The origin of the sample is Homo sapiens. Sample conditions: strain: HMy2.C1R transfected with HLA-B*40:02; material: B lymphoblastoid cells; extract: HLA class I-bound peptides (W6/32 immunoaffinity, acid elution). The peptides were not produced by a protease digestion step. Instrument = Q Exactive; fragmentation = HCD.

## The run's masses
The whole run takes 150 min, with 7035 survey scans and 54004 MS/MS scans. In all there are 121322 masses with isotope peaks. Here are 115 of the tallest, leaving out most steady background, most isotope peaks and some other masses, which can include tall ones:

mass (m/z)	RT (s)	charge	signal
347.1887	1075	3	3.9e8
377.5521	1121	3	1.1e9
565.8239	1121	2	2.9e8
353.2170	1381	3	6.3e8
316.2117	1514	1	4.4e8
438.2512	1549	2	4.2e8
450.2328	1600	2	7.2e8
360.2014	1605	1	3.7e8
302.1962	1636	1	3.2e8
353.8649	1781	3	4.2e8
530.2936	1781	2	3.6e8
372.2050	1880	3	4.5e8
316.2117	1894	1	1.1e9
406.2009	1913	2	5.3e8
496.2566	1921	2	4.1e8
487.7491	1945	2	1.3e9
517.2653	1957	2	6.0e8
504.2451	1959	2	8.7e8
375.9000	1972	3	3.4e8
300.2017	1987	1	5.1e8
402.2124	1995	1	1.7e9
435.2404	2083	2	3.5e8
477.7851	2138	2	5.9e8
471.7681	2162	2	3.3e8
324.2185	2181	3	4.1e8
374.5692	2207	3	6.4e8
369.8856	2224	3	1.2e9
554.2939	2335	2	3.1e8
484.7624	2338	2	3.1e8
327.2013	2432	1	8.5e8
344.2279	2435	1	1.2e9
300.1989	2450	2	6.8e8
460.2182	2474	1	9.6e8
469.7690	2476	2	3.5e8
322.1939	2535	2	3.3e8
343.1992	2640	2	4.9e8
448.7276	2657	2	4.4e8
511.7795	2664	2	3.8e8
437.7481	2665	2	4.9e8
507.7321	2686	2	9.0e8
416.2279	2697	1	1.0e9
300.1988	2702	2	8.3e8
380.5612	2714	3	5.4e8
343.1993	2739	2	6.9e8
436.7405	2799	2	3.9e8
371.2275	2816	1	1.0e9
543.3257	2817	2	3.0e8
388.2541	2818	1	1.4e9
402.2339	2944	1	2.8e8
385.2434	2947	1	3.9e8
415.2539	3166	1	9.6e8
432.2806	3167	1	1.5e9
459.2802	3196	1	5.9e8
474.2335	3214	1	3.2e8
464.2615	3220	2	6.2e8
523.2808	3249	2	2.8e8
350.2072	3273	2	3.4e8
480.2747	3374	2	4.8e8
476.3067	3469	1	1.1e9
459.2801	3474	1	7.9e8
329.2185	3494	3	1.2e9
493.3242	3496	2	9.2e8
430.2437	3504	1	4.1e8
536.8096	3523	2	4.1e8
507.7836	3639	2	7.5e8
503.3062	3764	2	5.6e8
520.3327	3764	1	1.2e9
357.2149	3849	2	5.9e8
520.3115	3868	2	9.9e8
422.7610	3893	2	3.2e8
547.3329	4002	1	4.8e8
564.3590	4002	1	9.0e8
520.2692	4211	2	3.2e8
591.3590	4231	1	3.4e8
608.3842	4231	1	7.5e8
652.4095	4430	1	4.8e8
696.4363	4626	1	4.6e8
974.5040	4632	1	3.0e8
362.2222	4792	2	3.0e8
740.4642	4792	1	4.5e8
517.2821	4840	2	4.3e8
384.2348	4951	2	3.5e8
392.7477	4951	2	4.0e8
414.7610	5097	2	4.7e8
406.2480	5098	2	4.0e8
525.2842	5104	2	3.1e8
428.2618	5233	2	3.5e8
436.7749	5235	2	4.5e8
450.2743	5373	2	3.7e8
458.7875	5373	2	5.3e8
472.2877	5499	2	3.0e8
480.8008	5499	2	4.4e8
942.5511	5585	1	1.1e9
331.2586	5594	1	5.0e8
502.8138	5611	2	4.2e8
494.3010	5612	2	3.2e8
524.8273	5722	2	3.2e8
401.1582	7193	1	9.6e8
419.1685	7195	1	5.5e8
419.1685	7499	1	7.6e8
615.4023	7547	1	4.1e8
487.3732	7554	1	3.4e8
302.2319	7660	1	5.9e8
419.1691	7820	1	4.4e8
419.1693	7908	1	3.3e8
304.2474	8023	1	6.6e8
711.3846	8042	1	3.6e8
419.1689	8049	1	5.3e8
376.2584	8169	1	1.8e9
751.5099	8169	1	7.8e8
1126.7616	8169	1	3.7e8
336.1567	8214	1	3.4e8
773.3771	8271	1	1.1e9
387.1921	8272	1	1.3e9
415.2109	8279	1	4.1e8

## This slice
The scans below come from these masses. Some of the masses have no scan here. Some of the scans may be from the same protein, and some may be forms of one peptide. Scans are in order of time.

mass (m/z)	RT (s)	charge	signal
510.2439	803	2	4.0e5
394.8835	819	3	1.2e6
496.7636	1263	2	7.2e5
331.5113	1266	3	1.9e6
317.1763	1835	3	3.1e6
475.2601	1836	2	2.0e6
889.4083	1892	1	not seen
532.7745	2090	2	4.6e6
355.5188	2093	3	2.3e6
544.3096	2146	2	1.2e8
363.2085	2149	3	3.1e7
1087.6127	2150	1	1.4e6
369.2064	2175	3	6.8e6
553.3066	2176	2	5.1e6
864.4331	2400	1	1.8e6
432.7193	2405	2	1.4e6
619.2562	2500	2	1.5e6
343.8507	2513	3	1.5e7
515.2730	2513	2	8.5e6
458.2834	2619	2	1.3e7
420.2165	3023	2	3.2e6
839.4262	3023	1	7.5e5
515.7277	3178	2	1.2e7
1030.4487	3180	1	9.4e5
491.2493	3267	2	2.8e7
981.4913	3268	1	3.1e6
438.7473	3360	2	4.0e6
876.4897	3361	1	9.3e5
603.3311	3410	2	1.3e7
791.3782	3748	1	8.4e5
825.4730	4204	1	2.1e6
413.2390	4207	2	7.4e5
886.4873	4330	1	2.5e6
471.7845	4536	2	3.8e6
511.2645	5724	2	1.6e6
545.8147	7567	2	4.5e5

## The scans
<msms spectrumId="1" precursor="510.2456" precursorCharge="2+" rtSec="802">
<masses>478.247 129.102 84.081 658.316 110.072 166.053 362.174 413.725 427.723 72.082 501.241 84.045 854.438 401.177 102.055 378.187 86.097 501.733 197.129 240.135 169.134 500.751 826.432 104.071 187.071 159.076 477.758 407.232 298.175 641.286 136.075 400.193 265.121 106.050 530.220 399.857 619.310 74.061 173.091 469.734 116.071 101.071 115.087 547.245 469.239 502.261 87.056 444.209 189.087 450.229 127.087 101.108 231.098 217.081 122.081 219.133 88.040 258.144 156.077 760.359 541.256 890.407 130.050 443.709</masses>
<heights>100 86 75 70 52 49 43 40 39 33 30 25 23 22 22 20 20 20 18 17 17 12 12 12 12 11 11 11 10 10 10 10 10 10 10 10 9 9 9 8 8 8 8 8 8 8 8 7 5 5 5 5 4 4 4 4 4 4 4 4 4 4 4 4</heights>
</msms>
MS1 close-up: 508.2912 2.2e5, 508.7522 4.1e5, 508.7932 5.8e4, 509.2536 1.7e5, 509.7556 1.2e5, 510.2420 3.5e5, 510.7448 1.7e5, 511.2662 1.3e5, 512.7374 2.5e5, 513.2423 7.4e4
Interpretation: KENAAGSPVM[Oxidation], 0.80 or another sequence or form, 0.20
Assignments: 478.247 is prec-CH4SO(2+); 84.081 is imm. K-NH3; 658.316 is b7; 166.053 is y1; 362.174 is y3; 427.723 is b9(2+); 72.082 is imm. V; 501.241 is prec-H2O(2+); 84.045 is imm. E-H2O; 854.438 is b9; 102.055 is imm. E; 378.187 is b8(2+); 501.733 is prec-NH3(2+); 240.135 is b2-H2O; 298.175 is y3-CH4SO; 641.286 is b7-NH3; 265.121 is y2; 87.056 is imm. N; 101.108 is a1; 258.144 is b2

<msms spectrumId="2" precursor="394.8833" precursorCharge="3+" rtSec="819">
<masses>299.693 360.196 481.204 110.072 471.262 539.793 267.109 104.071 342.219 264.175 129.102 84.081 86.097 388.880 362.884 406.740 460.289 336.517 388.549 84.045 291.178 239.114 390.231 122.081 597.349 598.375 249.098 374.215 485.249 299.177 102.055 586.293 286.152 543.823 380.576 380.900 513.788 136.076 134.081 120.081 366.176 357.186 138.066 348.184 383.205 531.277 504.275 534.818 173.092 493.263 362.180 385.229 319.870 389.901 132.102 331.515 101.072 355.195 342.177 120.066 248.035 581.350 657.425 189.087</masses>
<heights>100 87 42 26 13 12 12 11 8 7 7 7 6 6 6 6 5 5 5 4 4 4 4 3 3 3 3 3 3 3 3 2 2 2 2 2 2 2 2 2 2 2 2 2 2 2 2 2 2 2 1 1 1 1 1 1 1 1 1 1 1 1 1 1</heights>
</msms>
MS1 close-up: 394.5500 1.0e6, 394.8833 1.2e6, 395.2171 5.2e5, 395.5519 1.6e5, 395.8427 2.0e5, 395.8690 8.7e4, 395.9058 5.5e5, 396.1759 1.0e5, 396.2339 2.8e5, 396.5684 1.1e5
Interpretation: REAQTHIRAT, 0.90
Assignments: 110.072 is imm. H; 86.097 is imm. L/I; 388.880 is prec-H2O(3+); 460.289 is y4; 84.045 is imm. E-H2O; 597.349 is y5; 485.249 is b4; 299.177 is y5(2+); 102.055 is y1-H2O; 586.293 is b5; 286.152 is b2; 357.186 is b3; 173.092 is y2-H2O; 362.180 is b6(2+); 101.072 is imm. Q; 120.066 is y1

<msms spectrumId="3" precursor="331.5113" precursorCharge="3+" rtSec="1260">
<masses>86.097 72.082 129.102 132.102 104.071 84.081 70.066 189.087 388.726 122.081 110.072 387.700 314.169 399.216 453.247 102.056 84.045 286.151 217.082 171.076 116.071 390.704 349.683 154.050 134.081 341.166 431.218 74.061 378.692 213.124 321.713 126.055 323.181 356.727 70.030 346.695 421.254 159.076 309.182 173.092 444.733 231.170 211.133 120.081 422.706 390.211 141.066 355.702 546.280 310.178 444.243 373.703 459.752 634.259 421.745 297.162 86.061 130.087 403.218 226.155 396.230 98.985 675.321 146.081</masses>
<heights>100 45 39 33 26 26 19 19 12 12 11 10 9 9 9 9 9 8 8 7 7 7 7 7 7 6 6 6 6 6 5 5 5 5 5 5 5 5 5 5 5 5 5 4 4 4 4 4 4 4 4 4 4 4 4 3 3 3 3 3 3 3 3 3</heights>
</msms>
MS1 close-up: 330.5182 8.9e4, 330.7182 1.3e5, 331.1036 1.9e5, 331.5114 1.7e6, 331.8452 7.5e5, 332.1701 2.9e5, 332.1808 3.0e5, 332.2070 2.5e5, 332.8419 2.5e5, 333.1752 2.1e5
Interpretation: SERNM[Oxidation]KVL, 0.99
Assignments: 86.097 is imm. L/I; 72.082 is imm. V; 132.102 is y1; 84.081 is imm. K-NH3; 189.087 is a2; 388.726 is y6(2+); 453.247 is y7(2+); 102.056 is imm. E; 84.045 is imm. E-H2O; 286.151 is internal ER; 217.082 is b2; 431.218 is b7(2+); 356.727 is y6-CH4SO(2+); 444.733 is y7-NH3(2+); 231.170 is y2; 422.706 is b7-NH3(2+); 546.280 is internal RNM[Oxidation]K; 310.178 is prec-CH4SO(3+); 444.243 is y7-H2O(2+); 634.259 is b5

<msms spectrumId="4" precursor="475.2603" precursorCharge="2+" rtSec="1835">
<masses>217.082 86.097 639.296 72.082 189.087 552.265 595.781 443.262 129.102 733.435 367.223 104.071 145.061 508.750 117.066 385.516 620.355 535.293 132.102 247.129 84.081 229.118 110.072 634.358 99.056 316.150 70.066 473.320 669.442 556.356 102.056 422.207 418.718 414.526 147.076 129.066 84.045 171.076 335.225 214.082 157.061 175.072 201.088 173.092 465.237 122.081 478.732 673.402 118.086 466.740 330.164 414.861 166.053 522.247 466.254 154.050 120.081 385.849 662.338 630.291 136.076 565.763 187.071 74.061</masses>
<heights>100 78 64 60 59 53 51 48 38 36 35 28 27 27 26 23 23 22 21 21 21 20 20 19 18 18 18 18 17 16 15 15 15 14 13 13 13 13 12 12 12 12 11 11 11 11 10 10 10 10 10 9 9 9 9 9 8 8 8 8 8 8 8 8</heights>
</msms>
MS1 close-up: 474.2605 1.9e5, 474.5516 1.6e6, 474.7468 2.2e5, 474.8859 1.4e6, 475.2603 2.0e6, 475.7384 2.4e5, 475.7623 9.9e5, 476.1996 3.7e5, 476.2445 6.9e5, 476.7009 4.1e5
Interpretation: SELM[Oxidation]GRKL, 0.98
Assignments: 217.082 is b2; 86.097 is imm. L/I; 189.087 is a2; 443.262 is prec-CH4SO(2+); 733.435 is y6; 367.223 is y6(2+); 620.355 is y5; 132.102 is y1; 84.081 is imm. K-NH3; 473.320 is y4; 669.442 is y6-CH4SO; 556.356 is y5-CH4SO; 102.056 is imm. E; 84.045 is imm. E-H2O; 335.225 is y6-CH4SO(2+); 330.164 is b3; 466.254 is prec-H2O(2+)

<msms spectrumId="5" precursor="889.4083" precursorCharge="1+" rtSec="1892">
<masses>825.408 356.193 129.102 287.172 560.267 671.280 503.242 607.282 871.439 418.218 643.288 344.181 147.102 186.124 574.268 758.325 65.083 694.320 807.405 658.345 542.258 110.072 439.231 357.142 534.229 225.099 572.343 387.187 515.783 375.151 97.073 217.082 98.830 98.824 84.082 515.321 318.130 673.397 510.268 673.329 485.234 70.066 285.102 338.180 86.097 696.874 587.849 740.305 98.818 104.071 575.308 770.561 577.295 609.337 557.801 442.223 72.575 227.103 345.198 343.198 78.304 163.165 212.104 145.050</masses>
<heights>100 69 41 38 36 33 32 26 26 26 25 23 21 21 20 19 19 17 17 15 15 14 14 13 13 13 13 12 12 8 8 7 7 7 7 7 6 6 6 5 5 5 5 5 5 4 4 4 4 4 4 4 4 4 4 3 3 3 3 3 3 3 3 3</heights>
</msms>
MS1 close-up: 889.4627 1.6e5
Interpretation: SEVAM[Oxidation]HSL, 0.99
Assignments: 825.408 is prec-CH4SO; 356.193 is y3; 671.280 is b6; 607.282 is b6-CH4SO; 643.288 is a6; 574.268 is y5; 758.325 is b7; 694.320 is b7-CH4SO; 110.072 is imm. H; 439.231 is y4-CH4SO; 534.229 is b5; 387.187 is b4; 217.082 is b2; 510.268 is y5-CH4SO; 673.329 is y6; 338.180 is y3-H2O; 86.097 is imm. L/I; 740.305 is b7-H2O; 609.337 is y6-CH4SO

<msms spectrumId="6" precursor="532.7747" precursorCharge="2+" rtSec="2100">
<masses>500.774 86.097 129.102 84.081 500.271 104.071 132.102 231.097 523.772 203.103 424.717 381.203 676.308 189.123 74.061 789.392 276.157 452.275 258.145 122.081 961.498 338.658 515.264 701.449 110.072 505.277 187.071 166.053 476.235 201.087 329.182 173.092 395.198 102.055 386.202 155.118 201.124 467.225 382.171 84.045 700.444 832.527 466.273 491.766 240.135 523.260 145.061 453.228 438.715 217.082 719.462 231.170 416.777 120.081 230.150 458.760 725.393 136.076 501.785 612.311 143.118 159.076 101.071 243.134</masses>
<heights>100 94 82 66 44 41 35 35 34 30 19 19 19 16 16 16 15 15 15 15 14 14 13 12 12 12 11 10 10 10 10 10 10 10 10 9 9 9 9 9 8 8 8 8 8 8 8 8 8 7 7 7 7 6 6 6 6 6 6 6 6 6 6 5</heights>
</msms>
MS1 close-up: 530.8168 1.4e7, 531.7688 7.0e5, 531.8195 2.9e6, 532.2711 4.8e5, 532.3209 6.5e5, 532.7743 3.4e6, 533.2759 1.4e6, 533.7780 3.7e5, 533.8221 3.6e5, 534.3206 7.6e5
Interpretation: REKM[Oxidation]DISGL, 0.98
Assignments: 500.774 is prec-CH4SO(2+); 86.097 is imm. L/I; 84.081 is imm. K-NH3; 132.102 is y1; 523.772 is prec-H2O(2+); 676.308 is b5; 189.123 is y2; 789.392 is b6; 276.157 is y3; 258.145 is y3-H2O; 338.658 is b5(2+); 395.198 is b6(2+); 102.055 is imm. E; 467.225 is b8(2+); 84.045 is imm. E-H2O; 438.715 is b7(2+); 725.393 is b6-CH4SO; 612.311 is b5-CH4SO

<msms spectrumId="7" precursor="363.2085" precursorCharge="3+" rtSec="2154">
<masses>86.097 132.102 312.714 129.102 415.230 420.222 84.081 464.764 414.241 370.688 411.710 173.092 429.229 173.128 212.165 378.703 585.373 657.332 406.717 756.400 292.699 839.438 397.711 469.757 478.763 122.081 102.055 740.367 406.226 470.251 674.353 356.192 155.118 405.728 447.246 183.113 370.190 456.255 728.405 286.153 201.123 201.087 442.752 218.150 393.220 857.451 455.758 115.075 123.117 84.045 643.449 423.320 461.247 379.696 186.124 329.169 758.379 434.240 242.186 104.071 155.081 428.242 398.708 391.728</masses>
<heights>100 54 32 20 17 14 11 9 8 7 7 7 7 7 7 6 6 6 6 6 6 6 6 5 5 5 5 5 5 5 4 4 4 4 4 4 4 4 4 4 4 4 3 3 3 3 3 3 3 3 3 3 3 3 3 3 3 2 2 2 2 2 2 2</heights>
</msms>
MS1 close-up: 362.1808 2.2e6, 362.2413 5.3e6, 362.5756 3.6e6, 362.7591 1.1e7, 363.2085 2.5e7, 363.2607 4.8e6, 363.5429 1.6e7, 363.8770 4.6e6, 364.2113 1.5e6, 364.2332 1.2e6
Interpretation: REKENVTVL, 0.99
Assignments: 86.097 is imm. L/I; 132.102 is y1; 420.222 is b7-H2O(2+); 84.081 is imm. K-NH3; 414.241 is b3; 429.229 is b7(2+); 173.128 is internal VT-CO; 378.703 is b6(2+); 657.332 is b5; 756.400 is b6; 839.438 is b7-H2O; 469.757 is b8-H2O(2+); 478.763 is b8(2+); 102.055 is imm. E; 470.251 is b8-NH3(2+); 183.113 is internal VT-H2O; 370.190 is b6-NH3(2+); 728.405 is a6; 286.153 is b2; 201.123 is internal VT; 393.220 is y7-NH3(2+); 857.451 is b7; 84.045 is imm. E-H2O; 329.169 is b5(2+)

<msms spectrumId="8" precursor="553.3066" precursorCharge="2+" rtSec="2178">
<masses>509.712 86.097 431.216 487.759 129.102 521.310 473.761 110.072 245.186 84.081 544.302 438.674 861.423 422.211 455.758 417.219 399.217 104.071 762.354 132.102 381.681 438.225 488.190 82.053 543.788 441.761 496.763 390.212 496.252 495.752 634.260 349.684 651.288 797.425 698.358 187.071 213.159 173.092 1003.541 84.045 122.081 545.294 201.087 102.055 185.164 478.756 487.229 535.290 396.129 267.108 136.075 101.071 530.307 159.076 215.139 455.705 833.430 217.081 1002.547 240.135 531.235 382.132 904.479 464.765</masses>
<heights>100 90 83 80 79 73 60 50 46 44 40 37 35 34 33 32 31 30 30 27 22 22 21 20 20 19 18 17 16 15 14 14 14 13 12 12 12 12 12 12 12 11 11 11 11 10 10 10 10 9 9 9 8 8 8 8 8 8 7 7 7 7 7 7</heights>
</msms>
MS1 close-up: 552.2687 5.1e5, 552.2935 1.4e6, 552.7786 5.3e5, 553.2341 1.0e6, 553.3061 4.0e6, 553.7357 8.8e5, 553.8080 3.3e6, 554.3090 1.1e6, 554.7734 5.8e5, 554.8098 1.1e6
Relative to scan 3, this peptide measures about 113.09 Da heavier. Recurring here: scan 3's b2, b5, b7(2+) and y1.
Interpretation: SERNM[Oxidation]KVLL, 0.99
Assignments: 86.097 is imm. L/I; 431.216 is b7(2+); 487.759 is b8(2+); 521.310 is prec-CH4SO(2+); 245.186 is y2; 84.081 is imm. K-NH3; 544.302 is prec-H2O(2+); 861.423 is b7; 422.211 is b7-H2O(2+); 762.354 is b6; 132.102 is y1; 381.681 is b6(2+); 634.260 is b5; 797.425 is b7-CH4SO; 698.358 is b6-CH4SO; 84.045 is imm. E-H2O; 102.055 is imm. E; 478.756 is b8-H2O(2+); 487.229 is b4; 833.430 is a7; 217.081 is b2

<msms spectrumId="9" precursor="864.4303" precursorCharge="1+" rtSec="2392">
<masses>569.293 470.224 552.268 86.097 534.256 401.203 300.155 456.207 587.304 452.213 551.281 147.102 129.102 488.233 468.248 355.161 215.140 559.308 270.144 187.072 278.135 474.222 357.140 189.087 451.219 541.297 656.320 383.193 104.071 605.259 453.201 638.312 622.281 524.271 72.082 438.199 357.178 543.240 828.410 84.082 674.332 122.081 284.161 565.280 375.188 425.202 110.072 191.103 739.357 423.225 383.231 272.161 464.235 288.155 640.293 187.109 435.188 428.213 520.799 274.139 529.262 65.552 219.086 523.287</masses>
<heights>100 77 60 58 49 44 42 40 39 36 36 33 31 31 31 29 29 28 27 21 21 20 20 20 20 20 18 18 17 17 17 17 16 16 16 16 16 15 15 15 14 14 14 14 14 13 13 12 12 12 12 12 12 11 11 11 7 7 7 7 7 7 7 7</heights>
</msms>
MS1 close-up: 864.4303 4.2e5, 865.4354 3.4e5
Interpretation: GEITSVSTA, 0.99
Assignments: 569.293 is b6-H2O; 470.224 is b5-H2O; 86.097 is imm. L/I; 401.203 is b4; 300.155 is b3; 587.304 is b6; 488.233 is b5; 559.308 is a6; 270.144 is internal TSV-H2O; 187.072 is b2; 278.135 is y3; 656.320 is b7-H2O; 383.193 is b4-H2O; 72.082 is imm. V; 674.332 is b7; 565.280 is y6; 375.188 is internal TSVS; 191.103 is y2; 272.161 is a3; 464.235 is y5; 288.155 is internal TSV; 274.139 is internal SVS

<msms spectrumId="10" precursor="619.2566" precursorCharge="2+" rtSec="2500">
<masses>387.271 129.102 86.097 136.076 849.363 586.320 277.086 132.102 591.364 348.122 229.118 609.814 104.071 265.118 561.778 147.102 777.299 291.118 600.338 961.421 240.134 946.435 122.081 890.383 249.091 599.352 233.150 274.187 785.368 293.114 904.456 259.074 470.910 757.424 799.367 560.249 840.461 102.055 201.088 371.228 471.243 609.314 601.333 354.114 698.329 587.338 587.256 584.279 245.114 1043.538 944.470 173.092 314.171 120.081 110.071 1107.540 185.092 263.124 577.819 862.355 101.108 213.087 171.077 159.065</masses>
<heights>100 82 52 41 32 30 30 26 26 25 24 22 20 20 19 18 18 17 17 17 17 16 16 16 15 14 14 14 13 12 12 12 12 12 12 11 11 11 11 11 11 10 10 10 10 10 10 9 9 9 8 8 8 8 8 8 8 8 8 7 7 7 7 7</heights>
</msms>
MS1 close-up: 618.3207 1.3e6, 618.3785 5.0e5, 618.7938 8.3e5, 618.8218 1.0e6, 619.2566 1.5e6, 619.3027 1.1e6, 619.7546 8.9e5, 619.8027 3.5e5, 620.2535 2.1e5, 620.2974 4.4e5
Interpretation: unassigned

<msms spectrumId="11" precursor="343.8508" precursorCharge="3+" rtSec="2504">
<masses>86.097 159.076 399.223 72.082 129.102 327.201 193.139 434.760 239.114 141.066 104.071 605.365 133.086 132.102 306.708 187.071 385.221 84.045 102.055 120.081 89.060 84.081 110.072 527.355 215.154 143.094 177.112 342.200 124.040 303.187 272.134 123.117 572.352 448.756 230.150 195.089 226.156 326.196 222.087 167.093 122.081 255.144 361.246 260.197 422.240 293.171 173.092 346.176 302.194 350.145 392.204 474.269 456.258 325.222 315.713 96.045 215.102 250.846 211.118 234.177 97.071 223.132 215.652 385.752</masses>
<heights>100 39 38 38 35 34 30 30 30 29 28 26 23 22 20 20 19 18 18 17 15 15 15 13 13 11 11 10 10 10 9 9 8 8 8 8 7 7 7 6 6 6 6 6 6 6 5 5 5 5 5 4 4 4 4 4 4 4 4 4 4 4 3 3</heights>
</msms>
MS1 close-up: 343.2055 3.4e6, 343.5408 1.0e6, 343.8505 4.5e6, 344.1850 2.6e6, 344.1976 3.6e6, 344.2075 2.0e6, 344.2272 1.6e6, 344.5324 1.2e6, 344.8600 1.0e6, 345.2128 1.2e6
Interpretation: GETHPFTKL, 0.99
Assignments: 86.097 is imm. L/I; 159.076 is a2; 605.365 is y5; 132.102 is y1; 187.071 is b2; 84.045 is imm. E-H2O; 102.055 is imm. E; 120.081 is imm. F; 84.081 is imm. K-NH3; 110.072 is imm. H; 303.187 is y5(2+); 361.246 is y3; 260.197 is y2; 422.240 is y7(2+); 346.176 is internal PFT; 474.269 is internal PFTK

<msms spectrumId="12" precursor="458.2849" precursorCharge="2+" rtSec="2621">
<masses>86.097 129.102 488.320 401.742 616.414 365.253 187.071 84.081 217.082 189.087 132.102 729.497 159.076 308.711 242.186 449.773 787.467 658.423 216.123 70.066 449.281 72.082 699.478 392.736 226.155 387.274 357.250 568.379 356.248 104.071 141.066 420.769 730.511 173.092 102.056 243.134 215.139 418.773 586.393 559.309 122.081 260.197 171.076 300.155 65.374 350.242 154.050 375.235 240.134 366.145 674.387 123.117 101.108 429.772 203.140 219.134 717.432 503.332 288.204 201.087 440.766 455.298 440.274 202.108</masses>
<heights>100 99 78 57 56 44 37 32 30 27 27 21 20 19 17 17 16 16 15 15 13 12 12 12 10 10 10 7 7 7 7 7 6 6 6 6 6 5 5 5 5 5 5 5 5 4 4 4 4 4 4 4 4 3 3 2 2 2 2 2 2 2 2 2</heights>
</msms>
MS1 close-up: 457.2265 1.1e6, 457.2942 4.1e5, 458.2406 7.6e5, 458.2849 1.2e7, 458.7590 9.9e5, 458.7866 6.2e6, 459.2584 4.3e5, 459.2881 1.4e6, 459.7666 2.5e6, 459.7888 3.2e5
Interpretation: no reliable match

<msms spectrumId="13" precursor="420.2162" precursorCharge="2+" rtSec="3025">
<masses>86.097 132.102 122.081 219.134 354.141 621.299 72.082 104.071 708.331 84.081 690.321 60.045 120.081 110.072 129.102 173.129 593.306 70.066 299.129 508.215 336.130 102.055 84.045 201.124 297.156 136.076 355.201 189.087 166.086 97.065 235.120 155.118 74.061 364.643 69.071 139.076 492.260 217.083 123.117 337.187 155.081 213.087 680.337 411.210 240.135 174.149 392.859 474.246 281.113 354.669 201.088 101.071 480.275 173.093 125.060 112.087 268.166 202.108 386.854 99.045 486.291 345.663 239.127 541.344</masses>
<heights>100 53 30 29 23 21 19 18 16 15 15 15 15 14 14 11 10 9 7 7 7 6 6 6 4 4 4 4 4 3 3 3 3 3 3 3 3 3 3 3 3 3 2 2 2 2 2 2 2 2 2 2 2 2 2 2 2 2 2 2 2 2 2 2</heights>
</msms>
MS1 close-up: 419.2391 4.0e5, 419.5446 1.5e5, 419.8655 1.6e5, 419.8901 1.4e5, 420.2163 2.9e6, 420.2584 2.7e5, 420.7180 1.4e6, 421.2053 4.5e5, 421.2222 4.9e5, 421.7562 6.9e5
Interpretation: SEHPGLSI, 0.85 or another sequence or form, 0.15
Assignments: 86.097 is imm. L/I; 132.102 is y1; 219.134 is y2; 354.141 is b3; 621.299 is b6; 708.331 is b7; 690.321 is b7-H2O; 60.045 is a1; 110.072 is imm. H; 593.306 is a6; 70.066 is imm. P; 508.215 is b5; 336.130 is b3-H2O; 102.055 is imm. E; 84.045 is imm. E-H2O; 201.124 is y2-H2O; 189.087 is a2; 235.120 is internal HP; 217.083 is b2; 155.081 is internal PG; 680.337 is a7; 411.210 is prec-H2O(2+); 354.669 is b7(2+); 268.166 is internal PGL; 486.291 is y5; 345.663 is b7-H2O(2+)

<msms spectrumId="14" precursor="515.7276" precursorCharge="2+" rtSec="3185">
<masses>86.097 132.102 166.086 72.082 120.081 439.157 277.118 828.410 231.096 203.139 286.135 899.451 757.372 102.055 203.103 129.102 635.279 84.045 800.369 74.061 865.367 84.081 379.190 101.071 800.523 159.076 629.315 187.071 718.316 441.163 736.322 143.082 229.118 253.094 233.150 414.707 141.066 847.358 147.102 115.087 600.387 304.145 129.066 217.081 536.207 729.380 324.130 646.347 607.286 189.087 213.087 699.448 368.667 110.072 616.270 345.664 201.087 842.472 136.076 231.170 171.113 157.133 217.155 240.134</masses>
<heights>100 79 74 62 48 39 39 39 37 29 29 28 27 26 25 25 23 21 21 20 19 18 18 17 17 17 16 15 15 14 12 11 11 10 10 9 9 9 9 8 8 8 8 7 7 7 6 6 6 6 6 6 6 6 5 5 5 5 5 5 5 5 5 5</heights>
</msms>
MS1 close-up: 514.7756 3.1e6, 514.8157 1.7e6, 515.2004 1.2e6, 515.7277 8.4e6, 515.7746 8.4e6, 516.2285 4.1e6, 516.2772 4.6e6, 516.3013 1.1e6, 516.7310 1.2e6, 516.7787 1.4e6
Interpretation: GEHDPVTEF, 0.99
Assignments: 166.086 is y1; 72.082 is imm. V; 120.081 is imm. F; 439.157 is b4; 277.118 is y2-H2O; 102.055 is imm. E; 635.279 is b6; 84.045 is imm. E-H2O; 74.061 is imm. T; 865.367 is b8; 159.076 is a2; 187.071 is b2; 718.316 is b7-H2O; 736.322 is b7; 847.358 is b8-H2O; 536.207 is b5; 324.130 is b3; 607.286 is a6; 368.667 is b7(2+); 110.072 is imm. H

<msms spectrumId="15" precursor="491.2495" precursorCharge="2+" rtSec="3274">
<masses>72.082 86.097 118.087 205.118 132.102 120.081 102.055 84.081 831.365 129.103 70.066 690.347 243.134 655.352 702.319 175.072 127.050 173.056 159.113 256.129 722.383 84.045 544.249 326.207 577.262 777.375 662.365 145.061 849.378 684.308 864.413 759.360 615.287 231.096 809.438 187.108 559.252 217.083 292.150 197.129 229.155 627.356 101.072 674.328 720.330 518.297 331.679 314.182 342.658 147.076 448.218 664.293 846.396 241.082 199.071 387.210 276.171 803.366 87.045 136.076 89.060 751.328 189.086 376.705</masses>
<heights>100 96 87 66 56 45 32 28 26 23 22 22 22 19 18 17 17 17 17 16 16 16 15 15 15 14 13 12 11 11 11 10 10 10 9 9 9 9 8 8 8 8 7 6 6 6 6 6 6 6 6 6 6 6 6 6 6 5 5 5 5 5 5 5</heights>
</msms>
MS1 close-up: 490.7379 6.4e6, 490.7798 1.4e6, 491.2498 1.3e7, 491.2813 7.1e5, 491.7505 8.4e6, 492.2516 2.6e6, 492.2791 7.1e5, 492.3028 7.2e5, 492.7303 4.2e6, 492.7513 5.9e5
Interpretation: GDFKEISSV, 0.99
Assignments: 72.082 is imm. V; 86.097 is imm. L/I; 118.087 is y1; 205.118 is y2; 120.081 is imm. F; 102.055 is imm. E; 84.081 is imm. K-NH3; 690.347 is b6; 243.134 is internal EI; 175.072 is internal SS; 173.056 is b2; 84.045 is imm. E-H2O; 577.262 is b5; 777.375 is b7; 662.365 is y6; 145.061 is a2; 864.413 is b8; 759.360 is b7-H2O; 809.438 is y7; 187.108 is y2-H2O; 559.252 is b5-H2O; 292.150 is y3; 518.297 is internal FKEI; 147.076 is internal SS-CO; 448.218 is b4; 846.396 is b8-H2O; 276.171 is internal FK

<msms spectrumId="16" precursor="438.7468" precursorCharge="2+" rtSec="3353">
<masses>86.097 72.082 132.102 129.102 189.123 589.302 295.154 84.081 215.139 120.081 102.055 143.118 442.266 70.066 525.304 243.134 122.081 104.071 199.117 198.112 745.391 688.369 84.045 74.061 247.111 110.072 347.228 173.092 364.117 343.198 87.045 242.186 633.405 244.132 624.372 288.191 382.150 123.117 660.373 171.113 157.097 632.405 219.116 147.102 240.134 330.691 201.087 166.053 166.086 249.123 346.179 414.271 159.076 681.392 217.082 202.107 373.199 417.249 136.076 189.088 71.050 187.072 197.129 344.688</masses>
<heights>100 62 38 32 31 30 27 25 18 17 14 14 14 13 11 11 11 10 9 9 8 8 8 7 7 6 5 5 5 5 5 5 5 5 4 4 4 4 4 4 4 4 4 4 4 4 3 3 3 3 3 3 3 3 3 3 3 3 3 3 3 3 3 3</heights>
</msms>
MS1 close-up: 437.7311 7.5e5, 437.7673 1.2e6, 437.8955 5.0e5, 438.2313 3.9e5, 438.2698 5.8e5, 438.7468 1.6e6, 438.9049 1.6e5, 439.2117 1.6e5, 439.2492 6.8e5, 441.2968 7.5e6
Interpretation: KDVVM[Oxidation]VGL, 0.99
Assignments: 86.097 is imm. L/I; 72.082 is imm. V; 132.102 is y1; 129.102 is internal VG-CO; 189.123 is y2; 589.302 is b5; 295.154 is b5(2+); 84.081 is imm. K-NH3; 442.266 is b4; 525.304 is b5-CH4SO; 745.391 is b7; 688.369 is b6; 247.111 is internal VM[Oxidation]; 343.198 is b3; 244.132 is b2; 624.372 is b6-CH4SO; 288.191 is y3; 660.373 is a6; 171.113 is y2-H2O; 157.097 is internal VG; 219.116 is internal VM[Oxidation]-CO; 346.179 is internal VVM[Oxidation]; 414.271 is a4; 681.392 is b7-CH4SO; 373.199 is b7(2+); 344.688 is b6(2+)

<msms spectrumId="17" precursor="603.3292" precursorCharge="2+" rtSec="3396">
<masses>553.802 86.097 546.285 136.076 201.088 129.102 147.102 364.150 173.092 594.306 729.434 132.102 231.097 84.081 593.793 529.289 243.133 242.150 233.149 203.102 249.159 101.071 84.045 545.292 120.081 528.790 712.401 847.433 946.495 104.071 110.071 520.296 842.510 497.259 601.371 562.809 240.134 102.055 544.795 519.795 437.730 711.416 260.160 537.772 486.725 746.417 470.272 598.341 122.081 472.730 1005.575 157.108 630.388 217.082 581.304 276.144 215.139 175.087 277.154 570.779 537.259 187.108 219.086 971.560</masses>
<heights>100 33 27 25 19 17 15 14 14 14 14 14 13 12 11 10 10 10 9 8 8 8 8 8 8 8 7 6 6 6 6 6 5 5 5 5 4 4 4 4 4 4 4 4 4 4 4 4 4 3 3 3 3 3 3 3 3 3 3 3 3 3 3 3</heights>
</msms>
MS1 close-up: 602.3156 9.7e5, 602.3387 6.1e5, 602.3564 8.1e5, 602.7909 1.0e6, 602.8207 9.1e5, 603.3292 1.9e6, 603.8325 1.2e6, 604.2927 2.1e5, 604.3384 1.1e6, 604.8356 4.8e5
Interpretation: AEYIQKNVQL, 0.99
Assignments: 86.097 is imm. L/I; 136.076 is imm. Y; 201.088 is b2; 364.150 is b3; 173.092 is a2; 729.434 is y6; 132.102 is y1; 84.081 is imm. K-NH3; 243.133 is y2-NH3; 242.150 is y2-H2O; 101.071 is imm. Q; 84.045 is imm. E-H2O; 712.401 is y6-NH3; 847.433 is b7; 946.495 is b8; 842.510 is y7; 601.371 is y5; 102.055 is imm. E; 260.160 is y2; 470.272 is internal QKNV; 1005.575 is y8

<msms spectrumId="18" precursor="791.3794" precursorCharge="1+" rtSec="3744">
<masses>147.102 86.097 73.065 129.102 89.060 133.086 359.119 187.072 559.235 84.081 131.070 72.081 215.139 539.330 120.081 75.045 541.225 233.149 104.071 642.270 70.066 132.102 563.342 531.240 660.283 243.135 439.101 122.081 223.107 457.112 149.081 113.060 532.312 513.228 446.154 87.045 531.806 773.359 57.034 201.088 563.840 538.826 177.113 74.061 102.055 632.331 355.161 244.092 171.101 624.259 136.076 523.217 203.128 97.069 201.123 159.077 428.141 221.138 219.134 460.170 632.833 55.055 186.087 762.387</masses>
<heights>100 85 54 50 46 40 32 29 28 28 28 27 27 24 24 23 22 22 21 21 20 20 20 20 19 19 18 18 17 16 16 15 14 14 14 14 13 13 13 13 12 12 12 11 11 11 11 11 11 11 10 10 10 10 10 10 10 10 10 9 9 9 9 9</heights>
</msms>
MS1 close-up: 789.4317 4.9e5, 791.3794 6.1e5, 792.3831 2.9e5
Interpretation: GEGDSLTL, 0.99
Assignments: 86.097 is imm. L/I; 359.119 is b4; 187.072 is b2; 559.235 is b6; 215.139 is y2-H2O; 541.225 is b6-H2O; 233.149 is y2; 642.270 is b7-H2O; 132.102 is y1; 531.240 is a6; 660.283 is b7; 446.154 is b5; 773.359 is prec-H2O; 74.061 is imm. T; 102.055 is imm. E; 244.092 is b3; 159.077 is a2; 428.141 is b5-H2O

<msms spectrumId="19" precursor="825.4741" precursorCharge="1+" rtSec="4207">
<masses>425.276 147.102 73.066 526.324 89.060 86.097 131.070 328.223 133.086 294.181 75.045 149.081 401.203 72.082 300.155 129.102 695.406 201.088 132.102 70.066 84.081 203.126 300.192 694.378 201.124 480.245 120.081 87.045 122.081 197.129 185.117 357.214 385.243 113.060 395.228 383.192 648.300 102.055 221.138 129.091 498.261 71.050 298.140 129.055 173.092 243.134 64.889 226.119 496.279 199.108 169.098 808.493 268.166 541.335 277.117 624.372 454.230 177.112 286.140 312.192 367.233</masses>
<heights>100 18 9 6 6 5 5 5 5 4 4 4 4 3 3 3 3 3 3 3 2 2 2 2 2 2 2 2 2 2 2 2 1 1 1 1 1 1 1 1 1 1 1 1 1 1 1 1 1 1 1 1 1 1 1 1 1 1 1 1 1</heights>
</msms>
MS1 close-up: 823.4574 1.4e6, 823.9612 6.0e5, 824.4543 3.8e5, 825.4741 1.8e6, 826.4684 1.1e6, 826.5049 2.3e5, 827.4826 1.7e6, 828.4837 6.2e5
Interpretation: AEVTPPVL, 0.99
Assignments: 425.276 is y4; 526.324 is y5; 86.097 is imm. L/I; 328.223 is y3; 294.181 is internal PPV; 401.203 is b4; 72.082 is imm. V; 300.155 is b3; 201.088 is b2; 132.102 is y1; 70.066 is imm. P; 694.378 is b7; 201.124 is internal VT; 480.245 is b5-H2O; 197.129 is internal PV; 395.228 is internal VTPP; 383.192 is b4-H2O; 102.055 is imm. E; 498.261 is b5; 173.092 is a2; 199.108 is internal TP

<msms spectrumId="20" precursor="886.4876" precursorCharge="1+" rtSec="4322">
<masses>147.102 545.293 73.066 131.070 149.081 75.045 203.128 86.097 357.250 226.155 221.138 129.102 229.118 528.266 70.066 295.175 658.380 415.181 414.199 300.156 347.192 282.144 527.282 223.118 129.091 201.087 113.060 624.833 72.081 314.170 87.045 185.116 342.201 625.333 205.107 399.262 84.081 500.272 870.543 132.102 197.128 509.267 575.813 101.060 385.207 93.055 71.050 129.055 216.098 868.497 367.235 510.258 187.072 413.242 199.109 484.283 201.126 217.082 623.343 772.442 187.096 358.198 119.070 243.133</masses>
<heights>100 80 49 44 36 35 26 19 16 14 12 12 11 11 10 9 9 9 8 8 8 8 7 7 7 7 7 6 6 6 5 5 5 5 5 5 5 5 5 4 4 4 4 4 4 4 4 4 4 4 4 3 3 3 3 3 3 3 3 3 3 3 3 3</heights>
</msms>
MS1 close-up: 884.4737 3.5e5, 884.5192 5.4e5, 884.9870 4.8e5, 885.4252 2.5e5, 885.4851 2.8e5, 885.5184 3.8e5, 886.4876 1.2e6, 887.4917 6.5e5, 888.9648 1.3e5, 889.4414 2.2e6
Interpretation: VEIPTTNL, 0.99
Assignments: 545.293 is y5; 86.097 is imm. L/I; 229.118 is b2; 528.266 is y5-NH3; 70.066 is imm. P; 658.380 is y6; 414.199 is internal PTTN; 300.156 is internal PTT; 347.192 is y3; 282.144 is internal PTT-H2O; 527.282 is y5-H2O; 72.081 is imm. V; 342.201 is b3; 132.102 is y1; 413.242 is internal IPTT; 201.126 is a2; 623.343 is b6-H2O

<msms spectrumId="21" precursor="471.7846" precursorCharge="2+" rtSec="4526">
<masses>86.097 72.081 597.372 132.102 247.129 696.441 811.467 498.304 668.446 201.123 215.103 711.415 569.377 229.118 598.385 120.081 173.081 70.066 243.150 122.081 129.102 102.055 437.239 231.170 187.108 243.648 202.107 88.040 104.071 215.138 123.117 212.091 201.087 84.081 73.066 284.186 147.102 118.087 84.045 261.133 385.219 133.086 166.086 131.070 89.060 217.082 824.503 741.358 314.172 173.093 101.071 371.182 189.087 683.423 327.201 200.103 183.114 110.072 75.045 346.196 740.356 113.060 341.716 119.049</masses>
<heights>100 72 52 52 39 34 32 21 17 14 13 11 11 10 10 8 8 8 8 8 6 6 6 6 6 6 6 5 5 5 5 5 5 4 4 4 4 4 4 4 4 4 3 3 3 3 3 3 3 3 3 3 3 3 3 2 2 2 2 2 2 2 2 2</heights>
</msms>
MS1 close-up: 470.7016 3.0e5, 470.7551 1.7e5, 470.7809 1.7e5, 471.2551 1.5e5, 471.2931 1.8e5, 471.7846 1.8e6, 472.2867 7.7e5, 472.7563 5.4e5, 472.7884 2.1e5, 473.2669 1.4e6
Interpretation: REVIVVDL, 0.75 or VRIEVVDI, 0.15 or VLREVVDI, 0.05
Assignments, assuming the first: 86.097 is imm. L/I; 72.081 is imm. V; 597.372 is b5; 132.102 is y1; 247.129 is y2; 696.441 is b6; 811.467 is b7; 498.304 is b4; 668.446 is a6; 215.103 is internal VD; 569.377 is a5; 229.118 is y2-H2O; 102.055 is imm. E; 187.108 is internal VD-CO; 88.040 is imm. D; 84.045 is imm. E-H2O; 385.219 is b3; 314.172 is internal VVD; 346.196 is y3

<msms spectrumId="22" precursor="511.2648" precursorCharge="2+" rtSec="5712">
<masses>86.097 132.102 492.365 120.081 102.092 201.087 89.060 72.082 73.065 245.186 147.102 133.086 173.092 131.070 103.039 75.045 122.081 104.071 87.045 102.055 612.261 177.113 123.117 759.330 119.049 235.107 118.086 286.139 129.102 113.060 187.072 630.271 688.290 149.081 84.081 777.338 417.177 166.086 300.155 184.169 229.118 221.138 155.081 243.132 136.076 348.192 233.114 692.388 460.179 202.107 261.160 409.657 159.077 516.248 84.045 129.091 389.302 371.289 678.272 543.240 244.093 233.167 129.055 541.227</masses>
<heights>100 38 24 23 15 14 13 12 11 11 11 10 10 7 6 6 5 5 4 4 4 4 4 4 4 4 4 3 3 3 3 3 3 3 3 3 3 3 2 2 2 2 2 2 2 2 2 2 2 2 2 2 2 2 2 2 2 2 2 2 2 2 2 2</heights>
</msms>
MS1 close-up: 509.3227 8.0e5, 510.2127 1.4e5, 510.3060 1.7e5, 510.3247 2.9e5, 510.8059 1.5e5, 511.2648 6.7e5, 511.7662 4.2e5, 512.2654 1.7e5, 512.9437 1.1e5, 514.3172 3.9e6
Interpretation: AEVDGASFLL, 0.99
Assignments: 86.097 is imm. L/I; 132.102 is y1; 120.081 is imm. F; 201.087 is b2; 72.082 is imm. V; 245.186 is y2; 173.092 is a2; 102.055 is imm. E; 612.261 is b7-H2O; 759.330 is b8-H2O; 235.107 is internal SF; 630.271 is b7; 777.338 is b8; 300.155 is b3; 229.118 is internal EV; 348.192 is internal SFL; 261.160 is internal FL; 159.077 is internal AS; 84.045 is imm. E-H2O; 543.240 is b6; 244.093 is internal DGA

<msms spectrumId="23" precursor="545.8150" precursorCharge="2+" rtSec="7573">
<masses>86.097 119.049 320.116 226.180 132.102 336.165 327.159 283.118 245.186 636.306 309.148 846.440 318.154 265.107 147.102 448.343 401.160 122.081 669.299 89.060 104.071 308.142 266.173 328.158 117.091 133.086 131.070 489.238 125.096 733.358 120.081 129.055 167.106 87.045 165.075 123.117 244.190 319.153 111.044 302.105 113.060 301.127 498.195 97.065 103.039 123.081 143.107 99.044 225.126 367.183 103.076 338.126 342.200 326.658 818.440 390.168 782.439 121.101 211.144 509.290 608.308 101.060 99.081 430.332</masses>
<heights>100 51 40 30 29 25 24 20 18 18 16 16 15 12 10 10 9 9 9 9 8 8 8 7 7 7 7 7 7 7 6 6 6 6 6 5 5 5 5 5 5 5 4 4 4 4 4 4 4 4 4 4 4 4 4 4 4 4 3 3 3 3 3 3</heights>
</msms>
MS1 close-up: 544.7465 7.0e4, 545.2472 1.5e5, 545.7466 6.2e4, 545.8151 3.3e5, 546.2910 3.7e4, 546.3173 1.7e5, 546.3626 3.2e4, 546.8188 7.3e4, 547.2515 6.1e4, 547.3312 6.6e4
Interpretation: VELM[Oxidation]FPLLL, 0.99
Assignments: 86.097 is imm. L/I; 132.102 is y1; 245.186 is y2; 636.306 is b5; 846.440 is b7; 489.238 is b4; 733.358 is b6; 120.081 is imm. F; 342.200 is b3; 390.168 is internal ELM[Oxidation]; 782.439 is b7-CH4SO; 608.308 is a5

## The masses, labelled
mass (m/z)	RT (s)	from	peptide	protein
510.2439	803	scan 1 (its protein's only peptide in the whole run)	KENAAGSPVM[Oxidation] (uncertain)	ESM1, if the peptide is right (rests on one peptide)
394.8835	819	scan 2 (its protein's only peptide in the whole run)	REAQTHIRAT	DHRS11 (rests on one peptide)
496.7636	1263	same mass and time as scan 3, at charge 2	SERNM[Oxidation]KVL	PPIB
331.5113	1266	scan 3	SERNM[Oxidation]KVL	PPIB
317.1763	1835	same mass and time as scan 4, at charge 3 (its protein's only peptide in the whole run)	SELM[Oxidation]GRKL	RBM34 (rests on one peptide)
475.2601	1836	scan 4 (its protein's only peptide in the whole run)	SELM[Oxidation]GRKL	RBM34 (rests on one peptide)
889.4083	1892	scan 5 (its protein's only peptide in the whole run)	SEVAM[Oxidation]HSL	BIK (rests on one peptide)
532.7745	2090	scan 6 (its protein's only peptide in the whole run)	REKM[Oxidation]DISGL	FGD3 (rests on one peptide)
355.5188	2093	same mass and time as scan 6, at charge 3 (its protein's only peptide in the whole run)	REKM[Oxidation]DISGL	FGD3 (rests on one peptide)
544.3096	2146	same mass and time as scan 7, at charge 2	REKENVTVL	NCAPG2
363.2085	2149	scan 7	REKENVTVL	NCAPG2
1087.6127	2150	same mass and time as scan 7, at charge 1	REKENVTVL	NCAPG2
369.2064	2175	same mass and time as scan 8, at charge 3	SERNM[Oxidation]KVLL	PPIB
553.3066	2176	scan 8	SERNM[Oxidation]KVLL	PPIB
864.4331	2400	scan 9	GEITSVSTA	NELFCD
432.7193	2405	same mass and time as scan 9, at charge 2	GEITSVSTA	NELFCD
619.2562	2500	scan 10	no label	-
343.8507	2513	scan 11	GETHPFTKL	LTA4H
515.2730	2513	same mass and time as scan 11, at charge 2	GETHPFTKL	LTA4H
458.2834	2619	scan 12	no label	-
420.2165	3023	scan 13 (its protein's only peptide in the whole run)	SEHPGLSI	HMGB2 (rests on one peptide)
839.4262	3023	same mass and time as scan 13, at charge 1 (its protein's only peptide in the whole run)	SEHPGLSI	HMGB2 (rests on one peptide)
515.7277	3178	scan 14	GEHDPVTEF	NELFCD
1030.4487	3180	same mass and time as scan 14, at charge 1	GEHDPVTEF	NELFCD
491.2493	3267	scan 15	GDFKEISSV	MKI67
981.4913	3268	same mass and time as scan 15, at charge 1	GDFKEISSV	MKI67
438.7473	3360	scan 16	KDVVM[Oxidation]VGL	NCAPG2
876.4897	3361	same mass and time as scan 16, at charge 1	KDVVM[Oxidation]VGL	NCAPG2
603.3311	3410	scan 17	AEYIQKNVQL	PSMB2
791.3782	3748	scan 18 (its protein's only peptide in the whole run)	GEGDSLTL	SLC39A14 (rests on one peptide)
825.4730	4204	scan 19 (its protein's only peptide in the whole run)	AEVTPPVL	MIDEAS (rests on one peptide)
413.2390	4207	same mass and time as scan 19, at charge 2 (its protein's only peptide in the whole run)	AEVTPPVL	MIDEAS (rests on one peptide)
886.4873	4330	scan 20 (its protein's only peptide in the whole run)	VEIPTTNL	ZNF292 (rests on one peptide)
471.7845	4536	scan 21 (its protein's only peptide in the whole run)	REVIVVDL (uncertain)	C2orf74, if the peptide is right (rests on one peptide)
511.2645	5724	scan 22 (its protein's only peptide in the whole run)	AEVDGASFLL	POT1 (rests on one peptide)
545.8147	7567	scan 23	VELM[Oxidation]FPLLL	RDH11

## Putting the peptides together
- Scans 3 and 8: 2 peptides of Peptidyl-prolyl cis-trans isomerase B (PPIB, P23284). These scans cover residues 5-13 of its 216 residues.
- Scans 7 and 16: 2 peptides of Condensin-2 complex subunit G2 (NCAPG2, Q86XI2). These scans cover residues 599-607 and 889-896 of its 1143 residues.
- Scans 9 and 14: 2 peptides of Negative elongation factor C/D (NELFCD, Q8IXH7). These scans cover residues 186-194 and 570-578 of its 590 residues.